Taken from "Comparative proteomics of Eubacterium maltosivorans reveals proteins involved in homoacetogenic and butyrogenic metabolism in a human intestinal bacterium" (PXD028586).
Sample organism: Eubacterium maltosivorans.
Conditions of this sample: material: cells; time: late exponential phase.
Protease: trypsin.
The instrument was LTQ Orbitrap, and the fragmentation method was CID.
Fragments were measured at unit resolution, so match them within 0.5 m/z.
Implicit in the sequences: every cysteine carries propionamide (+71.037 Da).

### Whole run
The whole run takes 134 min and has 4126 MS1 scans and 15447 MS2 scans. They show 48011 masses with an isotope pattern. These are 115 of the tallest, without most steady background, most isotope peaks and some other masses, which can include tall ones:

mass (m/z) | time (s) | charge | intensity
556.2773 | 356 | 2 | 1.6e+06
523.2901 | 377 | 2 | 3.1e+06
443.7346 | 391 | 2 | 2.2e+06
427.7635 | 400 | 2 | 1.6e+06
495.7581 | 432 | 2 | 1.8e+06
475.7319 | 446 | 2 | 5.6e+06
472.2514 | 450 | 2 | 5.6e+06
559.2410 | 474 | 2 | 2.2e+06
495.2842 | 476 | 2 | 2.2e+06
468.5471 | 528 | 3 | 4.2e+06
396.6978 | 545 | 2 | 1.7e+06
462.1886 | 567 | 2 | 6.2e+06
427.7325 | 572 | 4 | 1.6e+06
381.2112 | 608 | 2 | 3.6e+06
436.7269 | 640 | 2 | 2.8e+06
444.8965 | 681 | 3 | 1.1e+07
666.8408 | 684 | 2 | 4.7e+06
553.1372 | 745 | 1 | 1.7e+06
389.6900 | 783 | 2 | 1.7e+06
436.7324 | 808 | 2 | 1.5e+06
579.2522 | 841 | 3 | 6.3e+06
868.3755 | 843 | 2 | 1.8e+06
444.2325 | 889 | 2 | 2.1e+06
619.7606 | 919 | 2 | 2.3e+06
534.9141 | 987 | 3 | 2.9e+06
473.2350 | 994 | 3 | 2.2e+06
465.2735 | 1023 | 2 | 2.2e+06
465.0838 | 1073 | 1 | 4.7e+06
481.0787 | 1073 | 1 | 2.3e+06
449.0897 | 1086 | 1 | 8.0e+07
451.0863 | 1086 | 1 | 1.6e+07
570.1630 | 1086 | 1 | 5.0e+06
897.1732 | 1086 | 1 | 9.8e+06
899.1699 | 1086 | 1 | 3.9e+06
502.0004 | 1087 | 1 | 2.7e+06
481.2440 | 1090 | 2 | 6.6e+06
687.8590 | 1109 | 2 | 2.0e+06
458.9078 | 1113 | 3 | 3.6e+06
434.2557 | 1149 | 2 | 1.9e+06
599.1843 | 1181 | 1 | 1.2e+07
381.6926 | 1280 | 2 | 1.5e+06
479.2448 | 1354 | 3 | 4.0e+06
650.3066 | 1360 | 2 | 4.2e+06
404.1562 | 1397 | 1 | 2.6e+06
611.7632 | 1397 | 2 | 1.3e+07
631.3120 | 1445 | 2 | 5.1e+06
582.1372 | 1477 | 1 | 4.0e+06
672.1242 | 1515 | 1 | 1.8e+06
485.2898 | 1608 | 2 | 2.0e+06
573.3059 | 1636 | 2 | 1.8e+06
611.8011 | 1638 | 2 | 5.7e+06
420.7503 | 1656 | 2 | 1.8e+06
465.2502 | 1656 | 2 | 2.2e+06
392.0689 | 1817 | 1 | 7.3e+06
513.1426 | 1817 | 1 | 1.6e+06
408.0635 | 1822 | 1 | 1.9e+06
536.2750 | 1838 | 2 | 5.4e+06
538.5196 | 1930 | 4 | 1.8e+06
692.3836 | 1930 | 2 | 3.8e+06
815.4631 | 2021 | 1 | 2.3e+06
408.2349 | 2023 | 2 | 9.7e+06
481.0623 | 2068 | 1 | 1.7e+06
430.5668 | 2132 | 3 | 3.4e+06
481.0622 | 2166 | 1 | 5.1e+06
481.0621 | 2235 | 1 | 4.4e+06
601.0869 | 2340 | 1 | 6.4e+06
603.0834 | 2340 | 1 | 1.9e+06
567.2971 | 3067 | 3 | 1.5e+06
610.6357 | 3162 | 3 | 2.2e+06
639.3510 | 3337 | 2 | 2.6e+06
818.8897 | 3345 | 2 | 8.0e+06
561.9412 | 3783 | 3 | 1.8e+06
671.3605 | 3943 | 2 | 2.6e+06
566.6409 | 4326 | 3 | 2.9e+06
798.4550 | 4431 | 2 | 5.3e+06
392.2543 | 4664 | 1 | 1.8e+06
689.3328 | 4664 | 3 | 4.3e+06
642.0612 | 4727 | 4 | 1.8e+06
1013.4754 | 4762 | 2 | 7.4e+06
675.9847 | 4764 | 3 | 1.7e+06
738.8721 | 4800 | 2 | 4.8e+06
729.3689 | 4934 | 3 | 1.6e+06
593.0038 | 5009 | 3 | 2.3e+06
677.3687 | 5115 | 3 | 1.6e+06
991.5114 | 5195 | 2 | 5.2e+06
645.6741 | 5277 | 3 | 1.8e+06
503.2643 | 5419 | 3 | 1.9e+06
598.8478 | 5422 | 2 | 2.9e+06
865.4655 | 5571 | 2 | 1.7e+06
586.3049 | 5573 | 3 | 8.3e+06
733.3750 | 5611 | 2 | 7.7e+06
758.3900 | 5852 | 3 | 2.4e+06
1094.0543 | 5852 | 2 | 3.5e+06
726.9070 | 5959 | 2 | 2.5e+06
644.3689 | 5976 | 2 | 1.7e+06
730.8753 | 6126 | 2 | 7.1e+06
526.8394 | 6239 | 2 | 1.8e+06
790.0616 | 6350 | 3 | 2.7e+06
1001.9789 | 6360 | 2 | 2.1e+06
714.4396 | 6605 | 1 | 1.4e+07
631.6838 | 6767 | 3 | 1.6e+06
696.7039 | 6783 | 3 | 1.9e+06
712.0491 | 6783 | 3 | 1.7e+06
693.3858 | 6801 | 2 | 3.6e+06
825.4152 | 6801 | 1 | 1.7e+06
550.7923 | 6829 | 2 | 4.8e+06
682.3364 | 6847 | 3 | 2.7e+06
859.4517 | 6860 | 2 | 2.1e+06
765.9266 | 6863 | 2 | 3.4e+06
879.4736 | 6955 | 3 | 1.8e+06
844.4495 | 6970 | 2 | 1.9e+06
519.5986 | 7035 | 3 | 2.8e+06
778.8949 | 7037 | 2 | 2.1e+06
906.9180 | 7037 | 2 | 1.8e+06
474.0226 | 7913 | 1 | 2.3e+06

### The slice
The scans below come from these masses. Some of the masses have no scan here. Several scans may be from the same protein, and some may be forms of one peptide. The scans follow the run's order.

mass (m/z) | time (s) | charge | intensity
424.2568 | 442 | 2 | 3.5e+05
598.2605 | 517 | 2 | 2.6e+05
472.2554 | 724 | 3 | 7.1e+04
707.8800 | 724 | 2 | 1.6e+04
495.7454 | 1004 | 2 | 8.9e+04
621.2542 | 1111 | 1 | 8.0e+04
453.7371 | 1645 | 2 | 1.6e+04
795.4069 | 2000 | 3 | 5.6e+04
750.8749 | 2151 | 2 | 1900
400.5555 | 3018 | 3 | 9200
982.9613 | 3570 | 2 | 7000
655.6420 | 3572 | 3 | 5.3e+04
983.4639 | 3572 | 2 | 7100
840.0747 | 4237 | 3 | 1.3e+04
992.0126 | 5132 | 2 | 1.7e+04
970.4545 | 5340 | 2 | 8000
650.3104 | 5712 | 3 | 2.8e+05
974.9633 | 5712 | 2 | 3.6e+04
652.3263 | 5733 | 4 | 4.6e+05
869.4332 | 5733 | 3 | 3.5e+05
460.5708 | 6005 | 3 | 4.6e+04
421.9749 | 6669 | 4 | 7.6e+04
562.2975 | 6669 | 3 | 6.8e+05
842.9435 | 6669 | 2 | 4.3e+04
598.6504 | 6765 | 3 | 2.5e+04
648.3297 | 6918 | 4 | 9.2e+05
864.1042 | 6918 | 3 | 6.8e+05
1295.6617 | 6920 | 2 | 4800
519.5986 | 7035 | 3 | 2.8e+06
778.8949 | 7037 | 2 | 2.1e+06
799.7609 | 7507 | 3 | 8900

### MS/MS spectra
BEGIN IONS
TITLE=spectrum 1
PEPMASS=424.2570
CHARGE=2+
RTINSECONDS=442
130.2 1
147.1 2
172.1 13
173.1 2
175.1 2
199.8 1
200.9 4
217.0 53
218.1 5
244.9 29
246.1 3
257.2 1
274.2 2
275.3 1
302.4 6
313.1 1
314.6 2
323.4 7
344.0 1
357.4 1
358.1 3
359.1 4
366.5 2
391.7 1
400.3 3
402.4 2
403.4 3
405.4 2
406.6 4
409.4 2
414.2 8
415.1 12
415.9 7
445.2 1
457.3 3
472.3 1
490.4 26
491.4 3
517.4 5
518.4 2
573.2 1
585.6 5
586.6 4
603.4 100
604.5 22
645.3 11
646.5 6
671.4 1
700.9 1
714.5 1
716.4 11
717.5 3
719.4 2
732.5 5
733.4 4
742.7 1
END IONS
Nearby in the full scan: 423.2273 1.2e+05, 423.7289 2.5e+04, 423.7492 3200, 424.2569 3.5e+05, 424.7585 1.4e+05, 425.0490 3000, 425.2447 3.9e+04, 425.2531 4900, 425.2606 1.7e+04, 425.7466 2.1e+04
Sequence: MIISQKK
Probability correct: 99%
Source protein: 5,10-methylenetetrahydrofolate reductase (CPZ25_011930, A0A4P9C970)
Explained peaks:
147.1,y1+
217.0,a2+
244.9,b2+
358.1,b3+
403.4,y3+
415.1,precursor-H2O++
490.4,y4+
491.4,y4+ isotope
603.4,y5+
604.5,y5+ isotope
716.4,y6+
717.5,y6+ isotope

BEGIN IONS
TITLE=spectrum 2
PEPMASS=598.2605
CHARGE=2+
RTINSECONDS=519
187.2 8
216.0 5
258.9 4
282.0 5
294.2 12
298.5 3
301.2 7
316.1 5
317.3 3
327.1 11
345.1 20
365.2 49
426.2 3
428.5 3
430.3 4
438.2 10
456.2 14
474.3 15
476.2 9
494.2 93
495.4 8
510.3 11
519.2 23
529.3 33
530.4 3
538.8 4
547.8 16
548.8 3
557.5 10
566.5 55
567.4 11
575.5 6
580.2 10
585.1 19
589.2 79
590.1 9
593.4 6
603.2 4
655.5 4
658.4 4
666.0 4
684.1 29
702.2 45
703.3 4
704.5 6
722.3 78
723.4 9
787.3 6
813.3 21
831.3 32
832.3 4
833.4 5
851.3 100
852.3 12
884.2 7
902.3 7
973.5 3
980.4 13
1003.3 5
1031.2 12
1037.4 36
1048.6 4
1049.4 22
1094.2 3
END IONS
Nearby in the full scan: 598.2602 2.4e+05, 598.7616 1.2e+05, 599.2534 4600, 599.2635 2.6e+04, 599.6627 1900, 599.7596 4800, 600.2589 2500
Sequence: TGGEEEVEAM[+15.9949]K
Probability correct: 99%
Source protein: 5,10-methylenetetrahydrofolate reductase (CPZ25_011930, A0A4P9C970)
Explained peaks:
216.0,b3+
294.2,y2+
327.1,b4-H2O+
345.1,b4+
365.2,y3+
426.2,y7++
456.2,b5-H2O+
474.3,b5+
476.2,y4-H2O+
494.2,y4+
495.4,y4+ isotope
510.3,y9-H2O++
519.2,y9++
547.8,y10++
585.1,b6-H2O+
589.2,precursor-H2O++
593.4,y5+
603.2,b6+
702.2,b7+
703.3,b7+ isotope
704.5,y6-H2O+
722.3,y6+
723.4,y6+ isotope
813.3,b8-H2O+
831.3,b8+
832.3,b8+ isotope
833.4,y7-H2O+
851.3,y7+
852.3,y7+ isotope
902.3,b9+
980.4,y8+
1037.4,y9+
1049.4,b10+

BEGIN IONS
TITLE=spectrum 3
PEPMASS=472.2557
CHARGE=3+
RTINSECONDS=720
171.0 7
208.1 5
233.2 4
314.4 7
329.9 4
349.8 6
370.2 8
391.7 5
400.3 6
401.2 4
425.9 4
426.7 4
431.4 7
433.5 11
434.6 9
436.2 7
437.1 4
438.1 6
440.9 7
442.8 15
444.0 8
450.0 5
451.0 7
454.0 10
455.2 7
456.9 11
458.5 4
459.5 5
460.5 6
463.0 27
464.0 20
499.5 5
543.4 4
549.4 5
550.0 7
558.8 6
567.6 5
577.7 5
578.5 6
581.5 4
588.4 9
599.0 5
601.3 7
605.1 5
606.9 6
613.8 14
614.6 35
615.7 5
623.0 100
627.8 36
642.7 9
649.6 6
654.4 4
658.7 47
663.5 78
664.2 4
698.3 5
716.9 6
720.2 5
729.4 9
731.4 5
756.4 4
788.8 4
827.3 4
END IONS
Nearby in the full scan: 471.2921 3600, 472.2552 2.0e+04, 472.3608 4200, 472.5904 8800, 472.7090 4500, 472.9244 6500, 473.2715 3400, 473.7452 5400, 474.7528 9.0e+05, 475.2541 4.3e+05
Sequence: VAQKAEAEEKGLAA
Probability correct: 99%
Source protein: Alanine:cation symporter family protein (CPZ25_017315, A0A4P9CBL1)
Explained peaks:
171.0,b2+
442.8,b13+++
588.4,y6+
613.8,y12-H2O++
623.0,y12++
627.8,b12++
658.7,y13++
663.5,b13++
698.3,b7+
827.3,b8+

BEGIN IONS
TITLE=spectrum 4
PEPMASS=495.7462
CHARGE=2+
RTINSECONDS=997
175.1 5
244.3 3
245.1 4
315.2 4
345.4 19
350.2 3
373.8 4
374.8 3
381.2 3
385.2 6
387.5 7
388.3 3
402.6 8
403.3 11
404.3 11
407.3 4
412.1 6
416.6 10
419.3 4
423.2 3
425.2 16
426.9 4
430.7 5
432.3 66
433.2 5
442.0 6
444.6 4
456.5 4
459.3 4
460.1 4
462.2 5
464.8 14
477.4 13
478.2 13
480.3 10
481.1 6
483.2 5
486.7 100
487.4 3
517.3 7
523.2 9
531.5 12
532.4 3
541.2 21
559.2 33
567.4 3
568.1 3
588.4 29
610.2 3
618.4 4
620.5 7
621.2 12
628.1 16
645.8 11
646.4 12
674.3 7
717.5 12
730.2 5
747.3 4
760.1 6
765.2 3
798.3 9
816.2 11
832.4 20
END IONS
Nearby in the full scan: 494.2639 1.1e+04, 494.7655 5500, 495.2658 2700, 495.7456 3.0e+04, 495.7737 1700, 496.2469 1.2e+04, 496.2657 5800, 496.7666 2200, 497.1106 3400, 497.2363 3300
Sequence: GTDEGVSGLR
Probability correct: 99%
Source protein: Alanine:cation symporter family protein (CPZ25_017315, A0A4P9CBL1)
Explained peaks:
175.1,y1+
345.4,y3+
385.2,b4-H2O+
403.3,b4+
432.3,y4+
433.2,y4+ isotope
460.1,b5+
486.7,precursor-H2O++
531.5,y5+
532.4,y5+ isotope
541.2,b6-H2O+
559.2,b6+
588.4,y6+
646.4,b7+
717.5,y7+
798.3,b9-H2O+
816.2,b9+
832.4,y8+

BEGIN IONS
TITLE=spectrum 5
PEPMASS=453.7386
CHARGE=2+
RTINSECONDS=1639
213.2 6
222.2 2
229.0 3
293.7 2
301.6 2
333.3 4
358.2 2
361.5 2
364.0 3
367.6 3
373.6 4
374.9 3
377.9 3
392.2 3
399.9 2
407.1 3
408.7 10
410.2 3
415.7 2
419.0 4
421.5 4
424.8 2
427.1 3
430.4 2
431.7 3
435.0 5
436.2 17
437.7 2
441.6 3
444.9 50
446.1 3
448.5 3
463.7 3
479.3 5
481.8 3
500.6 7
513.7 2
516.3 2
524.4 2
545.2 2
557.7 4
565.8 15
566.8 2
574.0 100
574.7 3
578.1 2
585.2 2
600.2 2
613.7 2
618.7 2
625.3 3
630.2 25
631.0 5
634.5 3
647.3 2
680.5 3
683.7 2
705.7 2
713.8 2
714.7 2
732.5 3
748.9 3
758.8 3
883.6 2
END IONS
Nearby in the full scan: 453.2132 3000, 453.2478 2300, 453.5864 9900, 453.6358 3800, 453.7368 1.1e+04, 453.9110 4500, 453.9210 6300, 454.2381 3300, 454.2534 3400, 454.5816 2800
Sequence: unknown

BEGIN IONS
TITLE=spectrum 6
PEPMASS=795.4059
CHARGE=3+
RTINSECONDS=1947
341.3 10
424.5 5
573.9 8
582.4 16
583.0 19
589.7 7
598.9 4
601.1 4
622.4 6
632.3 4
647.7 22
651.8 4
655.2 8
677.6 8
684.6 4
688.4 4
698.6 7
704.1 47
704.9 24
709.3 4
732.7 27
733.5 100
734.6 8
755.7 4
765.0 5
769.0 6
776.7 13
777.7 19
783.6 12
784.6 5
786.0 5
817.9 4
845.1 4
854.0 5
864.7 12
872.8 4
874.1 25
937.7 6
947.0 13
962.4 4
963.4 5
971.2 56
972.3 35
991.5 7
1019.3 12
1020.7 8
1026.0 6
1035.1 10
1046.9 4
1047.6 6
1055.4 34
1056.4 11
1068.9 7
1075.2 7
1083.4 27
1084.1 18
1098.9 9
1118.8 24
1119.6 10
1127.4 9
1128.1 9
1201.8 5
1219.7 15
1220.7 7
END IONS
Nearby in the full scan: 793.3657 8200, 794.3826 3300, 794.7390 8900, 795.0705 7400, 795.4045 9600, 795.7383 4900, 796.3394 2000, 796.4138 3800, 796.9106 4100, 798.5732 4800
Sequence: no confident match

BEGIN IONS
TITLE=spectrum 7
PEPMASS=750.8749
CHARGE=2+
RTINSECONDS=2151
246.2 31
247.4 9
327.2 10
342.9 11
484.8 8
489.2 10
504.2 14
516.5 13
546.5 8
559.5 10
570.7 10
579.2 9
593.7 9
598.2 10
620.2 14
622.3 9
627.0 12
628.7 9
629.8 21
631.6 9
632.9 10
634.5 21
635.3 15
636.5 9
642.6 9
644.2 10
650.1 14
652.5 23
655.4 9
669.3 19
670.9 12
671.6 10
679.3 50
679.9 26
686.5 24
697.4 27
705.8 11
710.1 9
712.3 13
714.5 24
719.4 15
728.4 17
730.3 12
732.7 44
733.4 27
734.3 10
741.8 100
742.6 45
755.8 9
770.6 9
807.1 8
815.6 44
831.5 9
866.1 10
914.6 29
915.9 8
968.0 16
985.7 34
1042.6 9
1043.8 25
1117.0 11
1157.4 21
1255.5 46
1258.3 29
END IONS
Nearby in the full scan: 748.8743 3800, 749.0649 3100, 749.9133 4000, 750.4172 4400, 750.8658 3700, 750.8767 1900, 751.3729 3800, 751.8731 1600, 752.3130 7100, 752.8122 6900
Sequence: ELTGDAVYYKDAR
Probability correct: 99%
Source protein: Nickel pincer cofactor biosynthesis protein LarB (larB, A0A4P9C3N1)
Explained peaks:
246.2,y2+
489.2,y4+
516.5,b5+
652.5,y5+
686.5,b7+ or y12++
741.8,precursor-H2O++
815.6,y6+
831.5,b8-H2O+
914.6,y7+
985.7,y8+
1255.5,b11+

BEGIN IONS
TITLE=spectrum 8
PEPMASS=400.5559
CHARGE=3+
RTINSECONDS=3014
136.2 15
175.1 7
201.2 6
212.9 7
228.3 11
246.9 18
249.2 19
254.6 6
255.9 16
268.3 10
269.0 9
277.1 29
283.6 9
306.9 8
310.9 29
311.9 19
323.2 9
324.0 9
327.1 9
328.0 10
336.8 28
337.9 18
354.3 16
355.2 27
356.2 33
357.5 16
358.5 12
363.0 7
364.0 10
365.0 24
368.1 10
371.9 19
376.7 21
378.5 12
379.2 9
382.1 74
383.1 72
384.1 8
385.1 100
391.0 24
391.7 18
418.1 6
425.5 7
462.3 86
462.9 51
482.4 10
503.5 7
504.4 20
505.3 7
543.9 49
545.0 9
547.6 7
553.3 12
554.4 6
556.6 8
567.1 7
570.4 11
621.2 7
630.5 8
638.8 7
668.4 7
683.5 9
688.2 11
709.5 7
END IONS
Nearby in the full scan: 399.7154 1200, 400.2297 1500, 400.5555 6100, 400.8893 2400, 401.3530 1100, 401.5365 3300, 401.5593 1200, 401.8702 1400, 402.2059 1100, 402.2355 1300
Sequence: LYDVGVAGIHR
Probability correct: 95%
Source protein: Nickel pincer cofactor biosynthesis protein LarB (larB, A0A4P9C3N1)
Explained peaks:
212.9,y3++
277.1,y5++ or b2+
355.2,y7++
364.0,a3+
462.3,y9++
543.9,y10++

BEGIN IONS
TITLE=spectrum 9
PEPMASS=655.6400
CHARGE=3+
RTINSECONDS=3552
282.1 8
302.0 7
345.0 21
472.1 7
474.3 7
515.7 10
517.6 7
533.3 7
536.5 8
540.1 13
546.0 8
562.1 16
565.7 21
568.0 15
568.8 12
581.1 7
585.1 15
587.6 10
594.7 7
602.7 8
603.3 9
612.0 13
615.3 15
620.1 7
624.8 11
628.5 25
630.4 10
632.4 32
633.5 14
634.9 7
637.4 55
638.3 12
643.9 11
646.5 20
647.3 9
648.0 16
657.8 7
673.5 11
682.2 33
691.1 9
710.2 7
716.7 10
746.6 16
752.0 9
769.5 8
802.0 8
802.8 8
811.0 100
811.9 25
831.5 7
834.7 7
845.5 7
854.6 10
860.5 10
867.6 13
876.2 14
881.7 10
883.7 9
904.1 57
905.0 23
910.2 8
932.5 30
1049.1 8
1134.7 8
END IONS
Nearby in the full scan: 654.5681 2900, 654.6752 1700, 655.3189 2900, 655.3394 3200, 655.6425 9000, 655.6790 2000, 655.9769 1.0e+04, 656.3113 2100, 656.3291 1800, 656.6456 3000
Relative to scan 2, the neutral mass is about 769.39 Da heavier. Recurring here: scan 2's b4+, b5+, b6+ and b8+. Shifted by that mass, divided by the ion's charge: that scan's y3+ to 1134.7 (y11+ here), y7++ to 811.0 (y15++ here), y9++ to 904.1 (y17++ here), y10++ to 932.5 (y18++ here).
Sequence: TGGEEEVEAM[+15.9949]KAALEAEGK
Probability correct: 99%
Source protein: 5,10-methylenetetrahydrofolate reductase (CPZ25_011930, A0A4P9C970)
Explained peaks:
345.0,b4+
474.3,b5+
533.3,y5+
568.0,y11++
603.3,b6+
624.8,b12++
632.4,y12++
646.5,y6+
647.3,y6+ isotope
682.2,y13++
716.7,b14++
746.6,y14++
811.0,y15++
831.5,b8+
881.7,b17++
904.1,y17++
910.2,b18++
932.5,y18++
1134.7,y11+

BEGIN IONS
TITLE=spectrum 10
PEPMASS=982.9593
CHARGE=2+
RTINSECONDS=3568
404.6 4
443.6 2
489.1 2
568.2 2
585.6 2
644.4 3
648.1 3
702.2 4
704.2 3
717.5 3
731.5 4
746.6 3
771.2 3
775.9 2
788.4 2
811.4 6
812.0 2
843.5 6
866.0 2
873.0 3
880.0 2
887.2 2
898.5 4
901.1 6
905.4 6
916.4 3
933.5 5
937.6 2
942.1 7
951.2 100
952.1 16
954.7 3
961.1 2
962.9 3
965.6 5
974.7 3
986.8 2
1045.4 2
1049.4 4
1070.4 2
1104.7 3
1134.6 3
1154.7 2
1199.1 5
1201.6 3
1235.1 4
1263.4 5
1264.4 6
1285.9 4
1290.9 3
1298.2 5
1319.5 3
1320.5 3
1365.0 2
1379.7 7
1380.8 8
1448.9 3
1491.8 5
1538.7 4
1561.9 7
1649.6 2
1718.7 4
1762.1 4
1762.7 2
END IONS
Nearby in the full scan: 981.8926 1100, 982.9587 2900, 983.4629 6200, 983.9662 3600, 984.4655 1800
Compared with scan 2, the neutral mass is about 769.40 Da heavier. The peaks in common include scan 2's b7+ and b10+. Shifted by that mass: scan 2's y3+ to 1134.6 (y11+ here), y6+ to 1491.8 (y14+ here).
Sequence: TGGEEEVEAM[+15.9949]KAALEAEGK
Probability correct: 99%
Source protein: 5,10-methylenetetrahydrofolate reductase (CPZ25_011930, A0A4P9C970)
Explained peaks:
702.2,b7+
717.5,y7+
788.4,y8+
898.5,y9-H2O+
916.4,y9+
1049.4,b10+
1134.6,y11+
1319.5,b13+
1491.8,y14+
1561.9,b15+

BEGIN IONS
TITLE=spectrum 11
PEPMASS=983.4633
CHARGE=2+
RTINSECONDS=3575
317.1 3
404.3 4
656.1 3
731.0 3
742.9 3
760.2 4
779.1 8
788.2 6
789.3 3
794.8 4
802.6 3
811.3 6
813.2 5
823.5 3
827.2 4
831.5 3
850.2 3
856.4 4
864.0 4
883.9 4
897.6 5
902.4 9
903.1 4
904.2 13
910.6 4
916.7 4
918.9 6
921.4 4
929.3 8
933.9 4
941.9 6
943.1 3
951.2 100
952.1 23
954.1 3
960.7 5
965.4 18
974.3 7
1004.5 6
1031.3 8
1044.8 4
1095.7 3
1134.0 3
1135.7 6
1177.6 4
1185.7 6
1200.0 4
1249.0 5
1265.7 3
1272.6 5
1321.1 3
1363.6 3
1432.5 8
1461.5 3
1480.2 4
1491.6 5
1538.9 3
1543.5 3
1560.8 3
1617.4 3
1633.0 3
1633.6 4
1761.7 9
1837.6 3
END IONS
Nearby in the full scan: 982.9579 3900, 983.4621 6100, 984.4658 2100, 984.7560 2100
Sequence: TGGEEEVEAM[+15.9949]KAALEAEGK isolated at M+1
Probability correct: 99%
Source protein: 5,10-methylenetetrahydrofolate reductase (CPZ25_011930, A0A4P9C970)
Explained peaks:
317.1,a4+
404.3,y4+
788.2,y8+
789.3,y8+ isotope
813.2,b8-H2O+
902.4,b9+
904.2,y17++
1031.3,b10-H2O+
1177.6,b11+
1432.5,b14+
1491.6,y14+
1543.5,b15-H2O+
1761.7,b17+

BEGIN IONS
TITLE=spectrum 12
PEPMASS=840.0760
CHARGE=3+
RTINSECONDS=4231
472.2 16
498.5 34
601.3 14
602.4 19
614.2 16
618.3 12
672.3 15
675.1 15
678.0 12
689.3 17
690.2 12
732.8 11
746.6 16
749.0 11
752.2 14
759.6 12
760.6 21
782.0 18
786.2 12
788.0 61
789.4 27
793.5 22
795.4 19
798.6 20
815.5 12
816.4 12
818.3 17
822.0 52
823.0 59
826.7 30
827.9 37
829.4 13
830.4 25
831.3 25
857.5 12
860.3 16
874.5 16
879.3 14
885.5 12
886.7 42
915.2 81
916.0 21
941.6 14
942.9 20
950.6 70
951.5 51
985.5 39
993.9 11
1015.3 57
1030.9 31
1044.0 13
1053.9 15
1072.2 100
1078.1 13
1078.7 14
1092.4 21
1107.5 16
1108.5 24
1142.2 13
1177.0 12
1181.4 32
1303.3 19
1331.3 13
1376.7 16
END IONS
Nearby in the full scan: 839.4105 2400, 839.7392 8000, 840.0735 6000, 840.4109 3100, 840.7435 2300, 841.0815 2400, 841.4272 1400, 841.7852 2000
Sequence: GVFANEAGQGTSAIM[+15.9949]AGSADVSHPVK isolated at M+1
Probability correct: 90%
Source protein: Alanine:cation symporter family protein (CPZ25_017315, A0A4P9CBL1)
Explained peaks:
472.2,b5-NH3+
601.3,b6-NH3+
618.3,b6+
672.3,b7-NH3+
689.3,b7+
788.0,y24+++
874.5,b9+
886.7,y18++
915.2,y19++
950.6,y20++
1015.3,y21++
1072.2,y22++
1107.5,y23++
1181.4,y24++

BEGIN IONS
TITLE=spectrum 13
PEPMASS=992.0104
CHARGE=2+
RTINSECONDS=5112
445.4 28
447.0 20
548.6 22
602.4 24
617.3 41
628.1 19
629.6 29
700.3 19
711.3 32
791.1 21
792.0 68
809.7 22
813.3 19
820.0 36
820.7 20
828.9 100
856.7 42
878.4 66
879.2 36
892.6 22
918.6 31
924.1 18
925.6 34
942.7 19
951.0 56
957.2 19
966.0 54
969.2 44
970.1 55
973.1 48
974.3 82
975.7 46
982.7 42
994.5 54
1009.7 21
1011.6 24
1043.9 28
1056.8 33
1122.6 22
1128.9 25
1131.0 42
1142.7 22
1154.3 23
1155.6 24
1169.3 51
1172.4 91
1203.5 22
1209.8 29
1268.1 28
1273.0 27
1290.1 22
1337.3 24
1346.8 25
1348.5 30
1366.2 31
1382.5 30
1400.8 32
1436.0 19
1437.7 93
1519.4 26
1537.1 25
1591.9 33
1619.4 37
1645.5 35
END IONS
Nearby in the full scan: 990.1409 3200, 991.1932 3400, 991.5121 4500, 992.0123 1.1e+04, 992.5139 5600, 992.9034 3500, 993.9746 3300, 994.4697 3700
Sequence: unidentified

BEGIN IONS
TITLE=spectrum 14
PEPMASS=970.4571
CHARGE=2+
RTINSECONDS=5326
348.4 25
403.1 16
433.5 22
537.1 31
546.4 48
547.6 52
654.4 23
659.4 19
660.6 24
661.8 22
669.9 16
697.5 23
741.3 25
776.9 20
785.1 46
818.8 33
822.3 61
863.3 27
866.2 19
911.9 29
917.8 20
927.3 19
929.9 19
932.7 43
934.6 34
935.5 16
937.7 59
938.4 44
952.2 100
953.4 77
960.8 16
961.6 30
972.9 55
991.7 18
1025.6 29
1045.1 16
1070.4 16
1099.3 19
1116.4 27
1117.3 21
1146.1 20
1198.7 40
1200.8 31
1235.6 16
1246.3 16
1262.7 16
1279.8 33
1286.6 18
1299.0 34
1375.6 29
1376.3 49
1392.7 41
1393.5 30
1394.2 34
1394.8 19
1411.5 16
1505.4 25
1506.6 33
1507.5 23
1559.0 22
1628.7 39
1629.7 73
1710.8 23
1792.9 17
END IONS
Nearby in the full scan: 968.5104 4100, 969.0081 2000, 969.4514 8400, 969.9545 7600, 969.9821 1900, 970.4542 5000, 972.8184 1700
Sequence: no peptide assigned

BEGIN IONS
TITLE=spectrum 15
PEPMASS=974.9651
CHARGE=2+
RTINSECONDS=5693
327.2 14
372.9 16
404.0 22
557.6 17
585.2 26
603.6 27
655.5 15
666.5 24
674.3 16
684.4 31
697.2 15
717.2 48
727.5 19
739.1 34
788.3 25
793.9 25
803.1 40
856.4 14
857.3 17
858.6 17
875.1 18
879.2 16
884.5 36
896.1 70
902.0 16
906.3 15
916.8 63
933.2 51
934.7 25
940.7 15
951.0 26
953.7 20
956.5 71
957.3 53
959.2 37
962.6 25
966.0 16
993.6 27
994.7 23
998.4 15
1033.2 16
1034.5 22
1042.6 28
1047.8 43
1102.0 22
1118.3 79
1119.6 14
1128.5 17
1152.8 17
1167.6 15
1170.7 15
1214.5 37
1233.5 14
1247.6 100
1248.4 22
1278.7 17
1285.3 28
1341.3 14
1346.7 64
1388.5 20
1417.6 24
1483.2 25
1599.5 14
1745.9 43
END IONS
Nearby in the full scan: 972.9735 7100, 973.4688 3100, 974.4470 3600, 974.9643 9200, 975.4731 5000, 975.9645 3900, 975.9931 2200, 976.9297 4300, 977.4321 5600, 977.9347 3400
Compared with scan 9, this peptide measures about 15.98 Da lighter. Moved by the same mass, divided by the ion's charge: that scan's b18++ to 902.0, y11+ to 1118.3, y15++ to 803.1, y17++ to 896.1.
Sequence: TGGEEEVEAMKAALEAEGK
Probability correct: 99%
Source protein: 5,10-methylenetetrahydrofolate reductase (CPZ25_011930, A0A4P9C970)
Explained peaks:
327.2,b4-H2O+
585.2,b6-H2O+
674.3,a7+ or y13++
684.4,b7-H2O+
717.2,y7+
788.3,y8+
803.1,y15++
884.5,b9-H2O+
896.1,y17++
902.0,b18++
916.8,y9+
966.0,precursor-H2O++
1047.8,y10+
1118.3,y11+
1214.5,b12-H2O+
1247.6,y12+
1248.4,y12+ isotope
1346.7,y13+
1745.9,b17+

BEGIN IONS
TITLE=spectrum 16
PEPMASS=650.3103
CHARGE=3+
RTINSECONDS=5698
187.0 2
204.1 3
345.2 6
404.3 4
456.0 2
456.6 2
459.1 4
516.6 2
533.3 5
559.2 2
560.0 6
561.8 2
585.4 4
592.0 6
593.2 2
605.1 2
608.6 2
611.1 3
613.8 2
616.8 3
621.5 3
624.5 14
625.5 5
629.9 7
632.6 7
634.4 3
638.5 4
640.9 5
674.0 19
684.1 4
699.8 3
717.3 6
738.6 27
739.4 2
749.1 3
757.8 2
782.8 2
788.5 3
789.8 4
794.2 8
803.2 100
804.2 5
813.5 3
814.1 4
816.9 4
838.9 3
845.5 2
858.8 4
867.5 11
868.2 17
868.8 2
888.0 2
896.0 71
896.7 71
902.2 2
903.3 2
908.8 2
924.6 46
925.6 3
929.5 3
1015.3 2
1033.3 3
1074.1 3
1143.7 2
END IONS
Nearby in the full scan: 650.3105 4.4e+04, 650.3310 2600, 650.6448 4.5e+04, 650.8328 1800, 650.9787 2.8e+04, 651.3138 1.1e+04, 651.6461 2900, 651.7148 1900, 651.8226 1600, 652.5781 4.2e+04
Same neutral mass as scan 15, at another charge and at about the same time. Shared peaks include that scan's y7+, y8+, y15++ and y17++.
Sequence: TGGEEEVEAMKAALEAEGK
Probability correct: 99%
Source protein: 5,10-methylenetetrahydrofolate reductase (CPZ25_011930, A0A4P9C970)
Explained peaks:
204.1,y2+
345.2,b4+
404.3,y4+
533.3,y5+
624.5,y12++
674.0,y13++
717.3,y7+
738.6,y14++
788.5,y8+
794.2,y15-H2O++
803.2,y15++
867.5,y16++
896.0,y17++
924.6,y18++
1033.3,b10+

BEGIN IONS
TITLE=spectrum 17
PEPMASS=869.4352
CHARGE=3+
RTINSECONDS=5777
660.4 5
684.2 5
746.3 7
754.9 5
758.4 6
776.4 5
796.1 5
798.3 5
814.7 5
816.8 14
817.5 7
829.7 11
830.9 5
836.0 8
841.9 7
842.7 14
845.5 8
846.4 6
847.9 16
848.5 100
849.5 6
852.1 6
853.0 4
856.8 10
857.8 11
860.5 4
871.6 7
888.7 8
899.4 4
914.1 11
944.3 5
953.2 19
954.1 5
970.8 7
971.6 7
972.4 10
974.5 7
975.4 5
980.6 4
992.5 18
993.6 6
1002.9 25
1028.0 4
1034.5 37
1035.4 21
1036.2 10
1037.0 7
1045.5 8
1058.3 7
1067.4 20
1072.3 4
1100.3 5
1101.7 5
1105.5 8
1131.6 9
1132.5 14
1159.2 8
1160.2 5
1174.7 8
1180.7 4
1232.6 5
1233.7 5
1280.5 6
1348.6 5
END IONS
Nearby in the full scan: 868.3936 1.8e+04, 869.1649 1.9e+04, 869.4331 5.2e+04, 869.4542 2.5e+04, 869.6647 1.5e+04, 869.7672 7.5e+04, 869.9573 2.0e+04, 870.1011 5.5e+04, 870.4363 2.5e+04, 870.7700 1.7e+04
Relative to scan 9, this peptide measures about 641.39 Da heavier. Moved by the same mass, divided by the ion's charge: that scan's y5+ to 1174.7 (y11+ here), y11++ to 888.7 (y17++ here), y12++ to 953.2 (y18++ here), y13++ to 1002.9 (y19++ here), y14++ to 1067.4 (y20++ here).
Sequence: TGGEEEVEAM[+15.9949]KAALEAEGKEVLATK
Probability correct: 90%
Source protein: 5,10-methylenetetrahydrofolate reductase (CPZ25_011930, A0A4P9C970)
Explained peaks:
816.8,b16++ or y23+++
845.5,y8+
888.7,y17++
953.2,y18++
1002.9,y19++
1045.5,y10+
1067.4,y20++
1131.6,y21++
1174.7,y11+

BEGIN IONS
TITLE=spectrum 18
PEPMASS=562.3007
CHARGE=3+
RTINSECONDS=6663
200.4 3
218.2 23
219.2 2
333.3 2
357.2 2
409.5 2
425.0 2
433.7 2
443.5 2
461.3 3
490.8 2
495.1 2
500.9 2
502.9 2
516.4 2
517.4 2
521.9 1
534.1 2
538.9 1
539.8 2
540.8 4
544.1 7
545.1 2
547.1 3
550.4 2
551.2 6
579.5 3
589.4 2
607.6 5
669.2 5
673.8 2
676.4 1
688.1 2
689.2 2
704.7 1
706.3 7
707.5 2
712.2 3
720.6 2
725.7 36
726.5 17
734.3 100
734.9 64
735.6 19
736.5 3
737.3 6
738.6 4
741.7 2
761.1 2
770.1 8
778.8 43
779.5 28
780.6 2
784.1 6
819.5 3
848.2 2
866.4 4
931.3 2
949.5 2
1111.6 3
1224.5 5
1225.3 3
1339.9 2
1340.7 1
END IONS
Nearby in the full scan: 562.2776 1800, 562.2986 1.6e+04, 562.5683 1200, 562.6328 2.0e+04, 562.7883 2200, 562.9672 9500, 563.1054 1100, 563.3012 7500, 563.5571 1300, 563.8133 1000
Sequence: KSFEDVLEYLKDAK
Probability correct: 99%
Source protein: 5,10-methylenetetrahydrofolate reductase (CPZ25_011930, A0A4P9C970)
Explained peaks:
218.2,y2+
433.7,y7++
461.3,y4+
706.3,b6+
734.3,b12++
735.6,y12++
737.3,y6+
778.8,y13++
819.5,b7+
866.4,y7+
1111.6,b9+
1224.5,b10+
1225.3,b10+ isotope

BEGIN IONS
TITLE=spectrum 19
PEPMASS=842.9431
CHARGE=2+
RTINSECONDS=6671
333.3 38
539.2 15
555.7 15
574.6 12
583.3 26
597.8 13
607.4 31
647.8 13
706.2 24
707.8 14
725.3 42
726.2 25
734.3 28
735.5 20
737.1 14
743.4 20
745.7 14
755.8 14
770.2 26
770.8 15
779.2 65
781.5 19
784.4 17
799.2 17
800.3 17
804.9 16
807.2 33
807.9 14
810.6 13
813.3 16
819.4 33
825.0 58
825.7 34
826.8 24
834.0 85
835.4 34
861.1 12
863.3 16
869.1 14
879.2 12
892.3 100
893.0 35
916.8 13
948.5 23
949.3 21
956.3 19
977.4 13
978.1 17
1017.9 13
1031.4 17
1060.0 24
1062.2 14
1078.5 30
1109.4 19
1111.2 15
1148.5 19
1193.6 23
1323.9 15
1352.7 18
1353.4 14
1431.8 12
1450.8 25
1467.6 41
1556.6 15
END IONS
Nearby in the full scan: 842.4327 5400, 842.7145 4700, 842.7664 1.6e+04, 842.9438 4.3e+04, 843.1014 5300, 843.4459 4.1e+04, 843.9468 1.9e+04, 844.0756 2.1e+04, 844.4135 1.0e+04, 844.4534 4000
Same neutral mass as scan 18, at another charge and at about the same time. Shared peaks include that scan's b6+, b7+ and y13++.
Sequence: KSFEDVLEYLKDAK
Probability correct: 99%
Source protein: 5,10-methylenetetrahydrofolate reductase (CPZ25_011930, A0A4P9C970)
Explained peaks:
333.3,y3+
607.4,b5+
706.2,b6+
779.2,y13++
819.4,b7+
834.0,precursor-H2O++
948.5,b8+
1078.5,y9+
1193.6,y10+
1352.7,b11+
1450.8,b12-NH3+
1467.6,b12+
1556.6,y13+

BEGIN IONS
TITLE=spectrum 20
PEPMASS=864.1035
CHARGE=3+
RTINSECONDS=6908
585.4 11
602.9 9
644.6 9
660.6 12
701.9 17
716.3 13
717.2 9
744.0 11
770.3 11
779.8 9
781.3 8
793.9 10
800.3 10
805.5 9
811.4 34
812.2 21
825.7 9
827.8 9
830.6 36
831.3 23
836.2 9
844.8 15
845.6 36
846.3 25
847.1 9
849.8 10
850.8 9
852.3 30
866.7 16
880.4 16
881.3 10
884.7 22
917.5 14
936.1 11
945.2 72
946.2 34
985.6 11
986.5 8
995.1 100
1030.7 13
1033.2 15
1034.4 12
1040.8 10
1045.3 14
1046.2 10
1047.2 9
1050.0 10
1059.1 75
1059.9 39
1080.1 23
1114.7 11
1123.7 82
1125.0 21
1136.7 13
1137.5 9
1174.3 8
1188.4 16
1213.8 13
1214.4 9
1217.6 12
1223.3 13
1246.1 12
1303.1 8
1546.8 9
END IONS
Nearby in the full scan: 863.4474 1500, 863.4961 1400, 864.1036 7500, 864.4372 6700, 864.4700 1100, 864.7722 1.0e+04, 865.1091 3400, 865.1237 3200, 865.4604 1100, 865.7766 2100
Compared with scan 17, the neutral mass is about 16.00 Da lighter. Shared peaks include that scan's y8+ and y10+. Moved by the same mass, divided by the ion's charge: scan 17's y17++ to 880.4, y18++ to 945.2, y20++ to 1059.1, y21++ to 1123.7.
Sequence: TGGEEEVEAMKAALEAEGKEVLATK
Probability correct: 99%
Source protein: 5,10-methylenetetrahydrofolate reductase (CPZ25_011930, A0A4P9C970)
Explained peaks:
644.6,y12++ or b19+++
770.3,y7-H2O+ or y15-H2O++
779.8,y15++
811.4,y23+++
830.6,y24+++
831.3,b8+
844.8,y16++
845.6,y8+
880.4,y17++
945.2,y18++
1030.7,b20++
1033.2,b10+
1045.3,y10+
1046.2,y10+ isotope
1059.1,y20++
1080.1,b21++
1123.7,y21++
1136.7,b22++
1188.4,y22++

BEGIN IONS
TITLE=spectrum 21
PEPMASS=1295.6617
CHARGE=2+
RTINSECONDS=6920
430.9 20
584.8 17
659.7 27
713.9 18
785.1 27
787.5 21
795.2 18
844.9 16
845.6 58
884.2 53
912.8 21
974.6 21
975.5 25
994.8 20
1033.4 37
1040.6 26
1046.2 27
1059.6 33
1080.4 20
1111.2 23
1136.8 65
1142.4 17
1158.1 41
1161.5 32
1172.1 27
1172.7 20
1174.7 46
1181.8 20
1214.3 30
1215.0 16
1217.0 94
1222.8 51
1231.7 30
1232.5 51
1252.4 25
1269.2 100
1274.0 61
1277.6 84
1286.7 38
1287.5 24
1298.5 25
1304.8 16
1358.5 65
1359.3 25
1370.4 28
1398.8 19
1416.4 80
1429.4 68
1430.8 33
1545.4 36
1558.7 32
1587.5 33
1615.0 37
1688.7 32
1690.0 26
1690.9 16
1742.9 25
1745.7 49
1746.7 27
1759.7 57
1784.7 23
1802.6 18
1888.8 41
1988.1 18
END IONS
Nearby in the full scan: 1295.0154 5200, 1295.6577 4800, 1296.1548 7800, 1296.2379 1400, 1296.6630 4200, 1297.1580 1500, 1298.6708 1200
Same neutral mass as scan 20, at another charge and at about the same time. Recurring here: scan 20's b10+, y8+ and y16++.
Sequence: TGGEEEVEAMKAALEAEGKEVLATK
Probability correct: 90%
Source protein: 5,10-methylenetetrahydrofolate reductase (CPZ25_011930, A0A4P9C970)
Explained peaks:
844.9,y16++
845.6,y8+
884.2,b9-H2O+
974.6,y9+
994.8,y19++
1033.4,b10+
1161.5,b11+
1172.1,b23++
1174.7,y11+
1214.3,b12-H2O+
1217.0,y23++
1232.5,b12+
1286.7,precursor-H2O++
1287.5,y12+
1358.5,y13+
1359.3,y13+ isotope
1416.4,b14+
1429.4,y14+
1545.4,b15+
1688.7,y16+
1742.9,y17-NH3+
1745.7,b17+
1746.7,b17+ isotope
1759.7,y17+
1784.7,b18-H2O+
1802.6,b18+
1888.8,y18+
1988.1,y19+

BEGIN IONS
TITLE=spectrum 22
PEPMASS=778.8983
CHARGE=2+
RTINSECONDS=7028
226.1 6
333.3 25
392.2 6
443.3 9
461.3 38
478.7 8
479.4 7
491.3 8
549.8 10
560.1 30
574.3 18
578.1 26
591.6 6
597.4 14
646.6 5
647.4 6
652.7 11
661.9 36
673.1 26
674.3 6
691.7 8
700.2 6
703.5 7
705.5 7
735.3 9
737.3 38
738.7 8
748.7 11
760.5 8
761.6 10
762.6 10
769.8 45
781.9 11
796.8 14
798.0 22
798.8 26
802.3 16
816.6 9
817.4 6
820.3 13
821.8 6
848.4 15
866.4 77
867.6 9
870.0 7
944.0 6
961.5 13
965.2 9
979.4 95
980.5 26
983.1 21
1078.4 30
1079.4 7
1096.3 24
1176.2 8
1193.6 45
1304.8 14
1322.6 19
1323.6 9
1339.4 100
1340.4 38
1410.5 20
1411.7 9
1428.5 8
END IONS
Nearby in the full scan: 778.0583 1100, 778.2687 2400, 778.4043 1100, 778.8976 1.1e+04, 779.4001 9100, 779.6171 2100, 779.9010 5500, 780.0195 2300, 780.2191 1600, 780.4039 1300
Against scan 19, the neutral mass is about 128.09 Da lighter. Shared peaks include that scan's y3+, y9+ and y10+. Moved by the same mass: that scan's b6+ to 578.1 (b5+ here), b8+ to 820.3 (b7+ here), b12+ to 1339.4 (b11+ here).
Sequence: SFEDVLEYLKDAK
Probability correct: 99%
Source protein: 5,10-methylenetetrahydrofolate reductase (CPZ25_011930, A0A4P9C970)
Explained peaks:
333.3,y3+
461.3,y4+
560.1,b5-H2O+
574.3,y5+
578.1,b5+
597.4,y10++
661.9,y11++
735.3,y12++
737.3,y6+
769.8,precursor-H2O++
802.3,b7-H2O+
820.3,b7+
848.4,y7-H2O+
866.4,y7+
965.2,b8-H2O+
979.4,y8+
980.5,y8+ isotope
983.1,b8+
1078.4,y9+
1079.4,y9+ isotope
1096.3,b9+
1193.6,y10+
1322.6,y11+
1323.6,y11+ isotope
1339.4,b11+
1340.4,b11+ isotope
1410.5,b12+

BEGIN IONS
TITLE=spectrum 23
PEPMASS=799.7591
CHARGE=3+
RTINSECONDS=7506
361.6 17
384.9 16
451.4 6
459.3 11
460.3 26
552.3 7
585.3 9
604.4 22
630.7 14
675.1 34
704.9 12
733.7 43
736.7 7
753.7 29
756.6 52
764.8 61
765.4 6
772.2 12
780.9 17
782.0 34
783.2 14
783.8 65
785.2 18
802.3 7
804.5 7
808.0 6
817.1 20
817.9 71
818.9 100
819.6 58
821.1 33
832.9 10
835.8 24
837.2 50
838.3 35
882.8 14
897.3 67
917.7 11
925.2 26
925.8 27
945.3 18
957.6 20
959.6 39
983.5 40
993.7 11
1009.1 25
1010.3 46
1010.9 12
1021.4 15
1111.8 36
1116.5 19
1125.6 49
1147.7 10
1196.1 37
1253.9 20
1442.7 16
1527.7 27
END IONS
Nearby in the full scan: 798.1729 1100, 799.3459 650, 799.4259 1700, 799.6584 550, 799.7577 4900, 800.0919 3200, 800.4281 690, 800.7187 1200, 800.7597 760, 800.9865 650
Sequence: LGLEPVFDPDLLGIQNAGSVWR isolated at M+1
Probability correct: 65%
Source protein: Alanine:cation symporter family protein (CPZ25_017315, A0A4P9CBL1), if the peptide is right
Explained peaks:
459.3,y8++
460.3,y3+
604.4,y5+
675.1,y6+
756.6,b7+
772.2,y7-NH3+
804.5,b15++
821.1,y15++
897.3,b17++
925.8,b18++
1111.8,b21++

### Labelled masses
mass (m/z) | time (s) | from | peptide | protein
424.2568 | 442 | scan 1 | MIISQKK | 5,10-methylenetetrahydrofolate reductase (A0A4P9C970)
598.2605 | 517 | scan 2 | TGGEEEVEAM[+15.9949]K | 5,10-methylenetetrahydrofolate reductase (A0A4P9C970)
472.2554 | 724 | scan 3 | VAQKAEAEEKGLAA | Alanine:cation symporter family protein (A0A4P9CBL1)
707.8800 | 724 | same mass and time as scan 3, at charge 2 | VAQKAEAEEKGLAA | Alanine:cation symporter family protein (A0A4P9CBL1)
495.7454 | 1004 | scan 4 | GTDEGVSGLR | Alanine:cation symporter family protein (A0A4P9CBL1)
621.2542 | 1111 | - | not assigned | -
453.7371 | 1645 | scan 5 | not assigned | -
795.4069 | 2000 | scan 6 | not assigned | -
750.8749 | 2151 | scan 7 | ELTGDAVYYKDAR | larB
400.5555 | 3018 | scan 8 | LYDVGVAGIHR | larB
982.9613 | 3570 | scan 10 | TGGEEEVEAM[+15.9949]KAALEAEGK | 5,10-methylenetetrahydrofolate reductase (A0A4P9C970)
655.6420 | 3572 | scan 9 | TGGEEEVEAM[+15.9949]KAALEAEGK | 5,10-methylenetetrahydrofolate reductase (A0A4P9C970)
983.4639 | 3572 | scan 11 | TGGEEEVEAM[+15.9949]KAALEAEGK isolated at M+1 | 5,10-methylenetetrahydrofolate reductase (A0A4P9C970)
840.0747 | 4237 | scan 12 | GVFANEAGQGTSAIM[+15.9949]AGSADVSHPVK isolated at M+1 | Alanine:cation symporter family protein (A0A4P9CBL1)
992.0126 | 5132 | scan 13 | not assigned | -
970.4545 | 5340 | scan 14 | not assigned | -
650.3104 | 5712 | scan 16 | TGGEEEVEAMKAALEAEGK | 5,10-methylenetetrahydrofolate reductase (A0A4P9C970)
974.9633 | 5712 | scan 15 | TGGEEEVEAMKAALEAEGK | 5,10-methylenetetrahydrofolate reductase (A0A4P9C970)
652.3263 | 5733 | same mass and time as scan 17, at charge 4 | TGGEEEVEAM[+15.9949]KAALEAEGKEVLATK | 5,10-methylenetetrahydrofolate reductase (A0A4P9C970)
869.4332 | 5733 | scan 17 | TGGEEEVEAM[+15.9949]KAALEAEGKEVLATK | 5,10-methylenetetrahydrofolate reductase (A0A4P9C970)
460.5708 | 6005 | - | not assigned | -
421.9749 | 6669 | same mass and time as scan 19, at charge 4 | KSFEDVLEYLKDAK | 5,10-methylenetetrahydrofolate reductase (A0A4P9C970)
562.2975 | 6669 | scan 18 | KSFEDVLEYLKDAK | 5,10-methylenetetrahydrofolate reductase (A0A4P9C970)
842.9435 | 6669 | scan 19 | KSFEDVLEYLKDAK | 5,10-methylenetetrahydrofolate reductase (A0A4P9C970)
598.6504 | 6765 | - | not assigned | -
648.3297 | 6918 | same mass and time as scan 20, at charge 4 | TGGEEEVEAMKAALEAEGKEVLATK | 5,10-methylenetetrahydrofolate reductase (A0A4P9C970)
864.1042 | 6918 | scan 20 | TGGEEEVEAMKAALEAEGKEVLATK | 5,10-methylenetetrahydrofolate reductase (A0A4P9C970)
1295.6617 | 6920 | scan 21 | TGGEEEVEAMKAALEAEGKEVLATK | 5,10-methylenetetrahydrofolate reductase (A0A4P9C970)
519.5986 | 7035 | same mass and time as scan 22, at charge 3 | SFEDVLEYLKDAK | 5,10-methylenetetrahydrofolate reductase (A0A4P9C970)
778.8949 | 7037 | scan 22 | SFEDVLEYLKDAK | 5,10-methylenetetrahydrofolate reductase (A0A4P9C970)
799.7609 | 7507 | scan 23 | LGLEPVFDPDLLGIQNAGSVWR isolated at M+1 (uncertain) | Alanine:cation symporter family protein (A0A4P9CBL1), if the peptide is right

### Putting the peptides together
- Scans 1, 2, 9, 10, 11, 15, 16, 17, 18, 19, 20, 21 and 22: 6 peptides of 5,10-methylenetetrahydrofolate reductase (CPZ25_011930, A0A4P9C970). These scans cover residues 1-20 and 36-60 of its 221 residues.
- Scans 3, 4 and 12: 3 peptides of Alanine:cation symporter family protein (CPZ25_017315, A0A4P9CBL1). These scans cover residues 55-64, 264-289 and 490-503 of its 503 residues. Scan 23 may belong here too.
- Scans 7 and 8: 2 peptides of Nickel pincer cofactor biosynthesis protein LarB (larB, A0A4P9C3N1). These scans cover residues 94-106 and 152-162 of its 249 residues.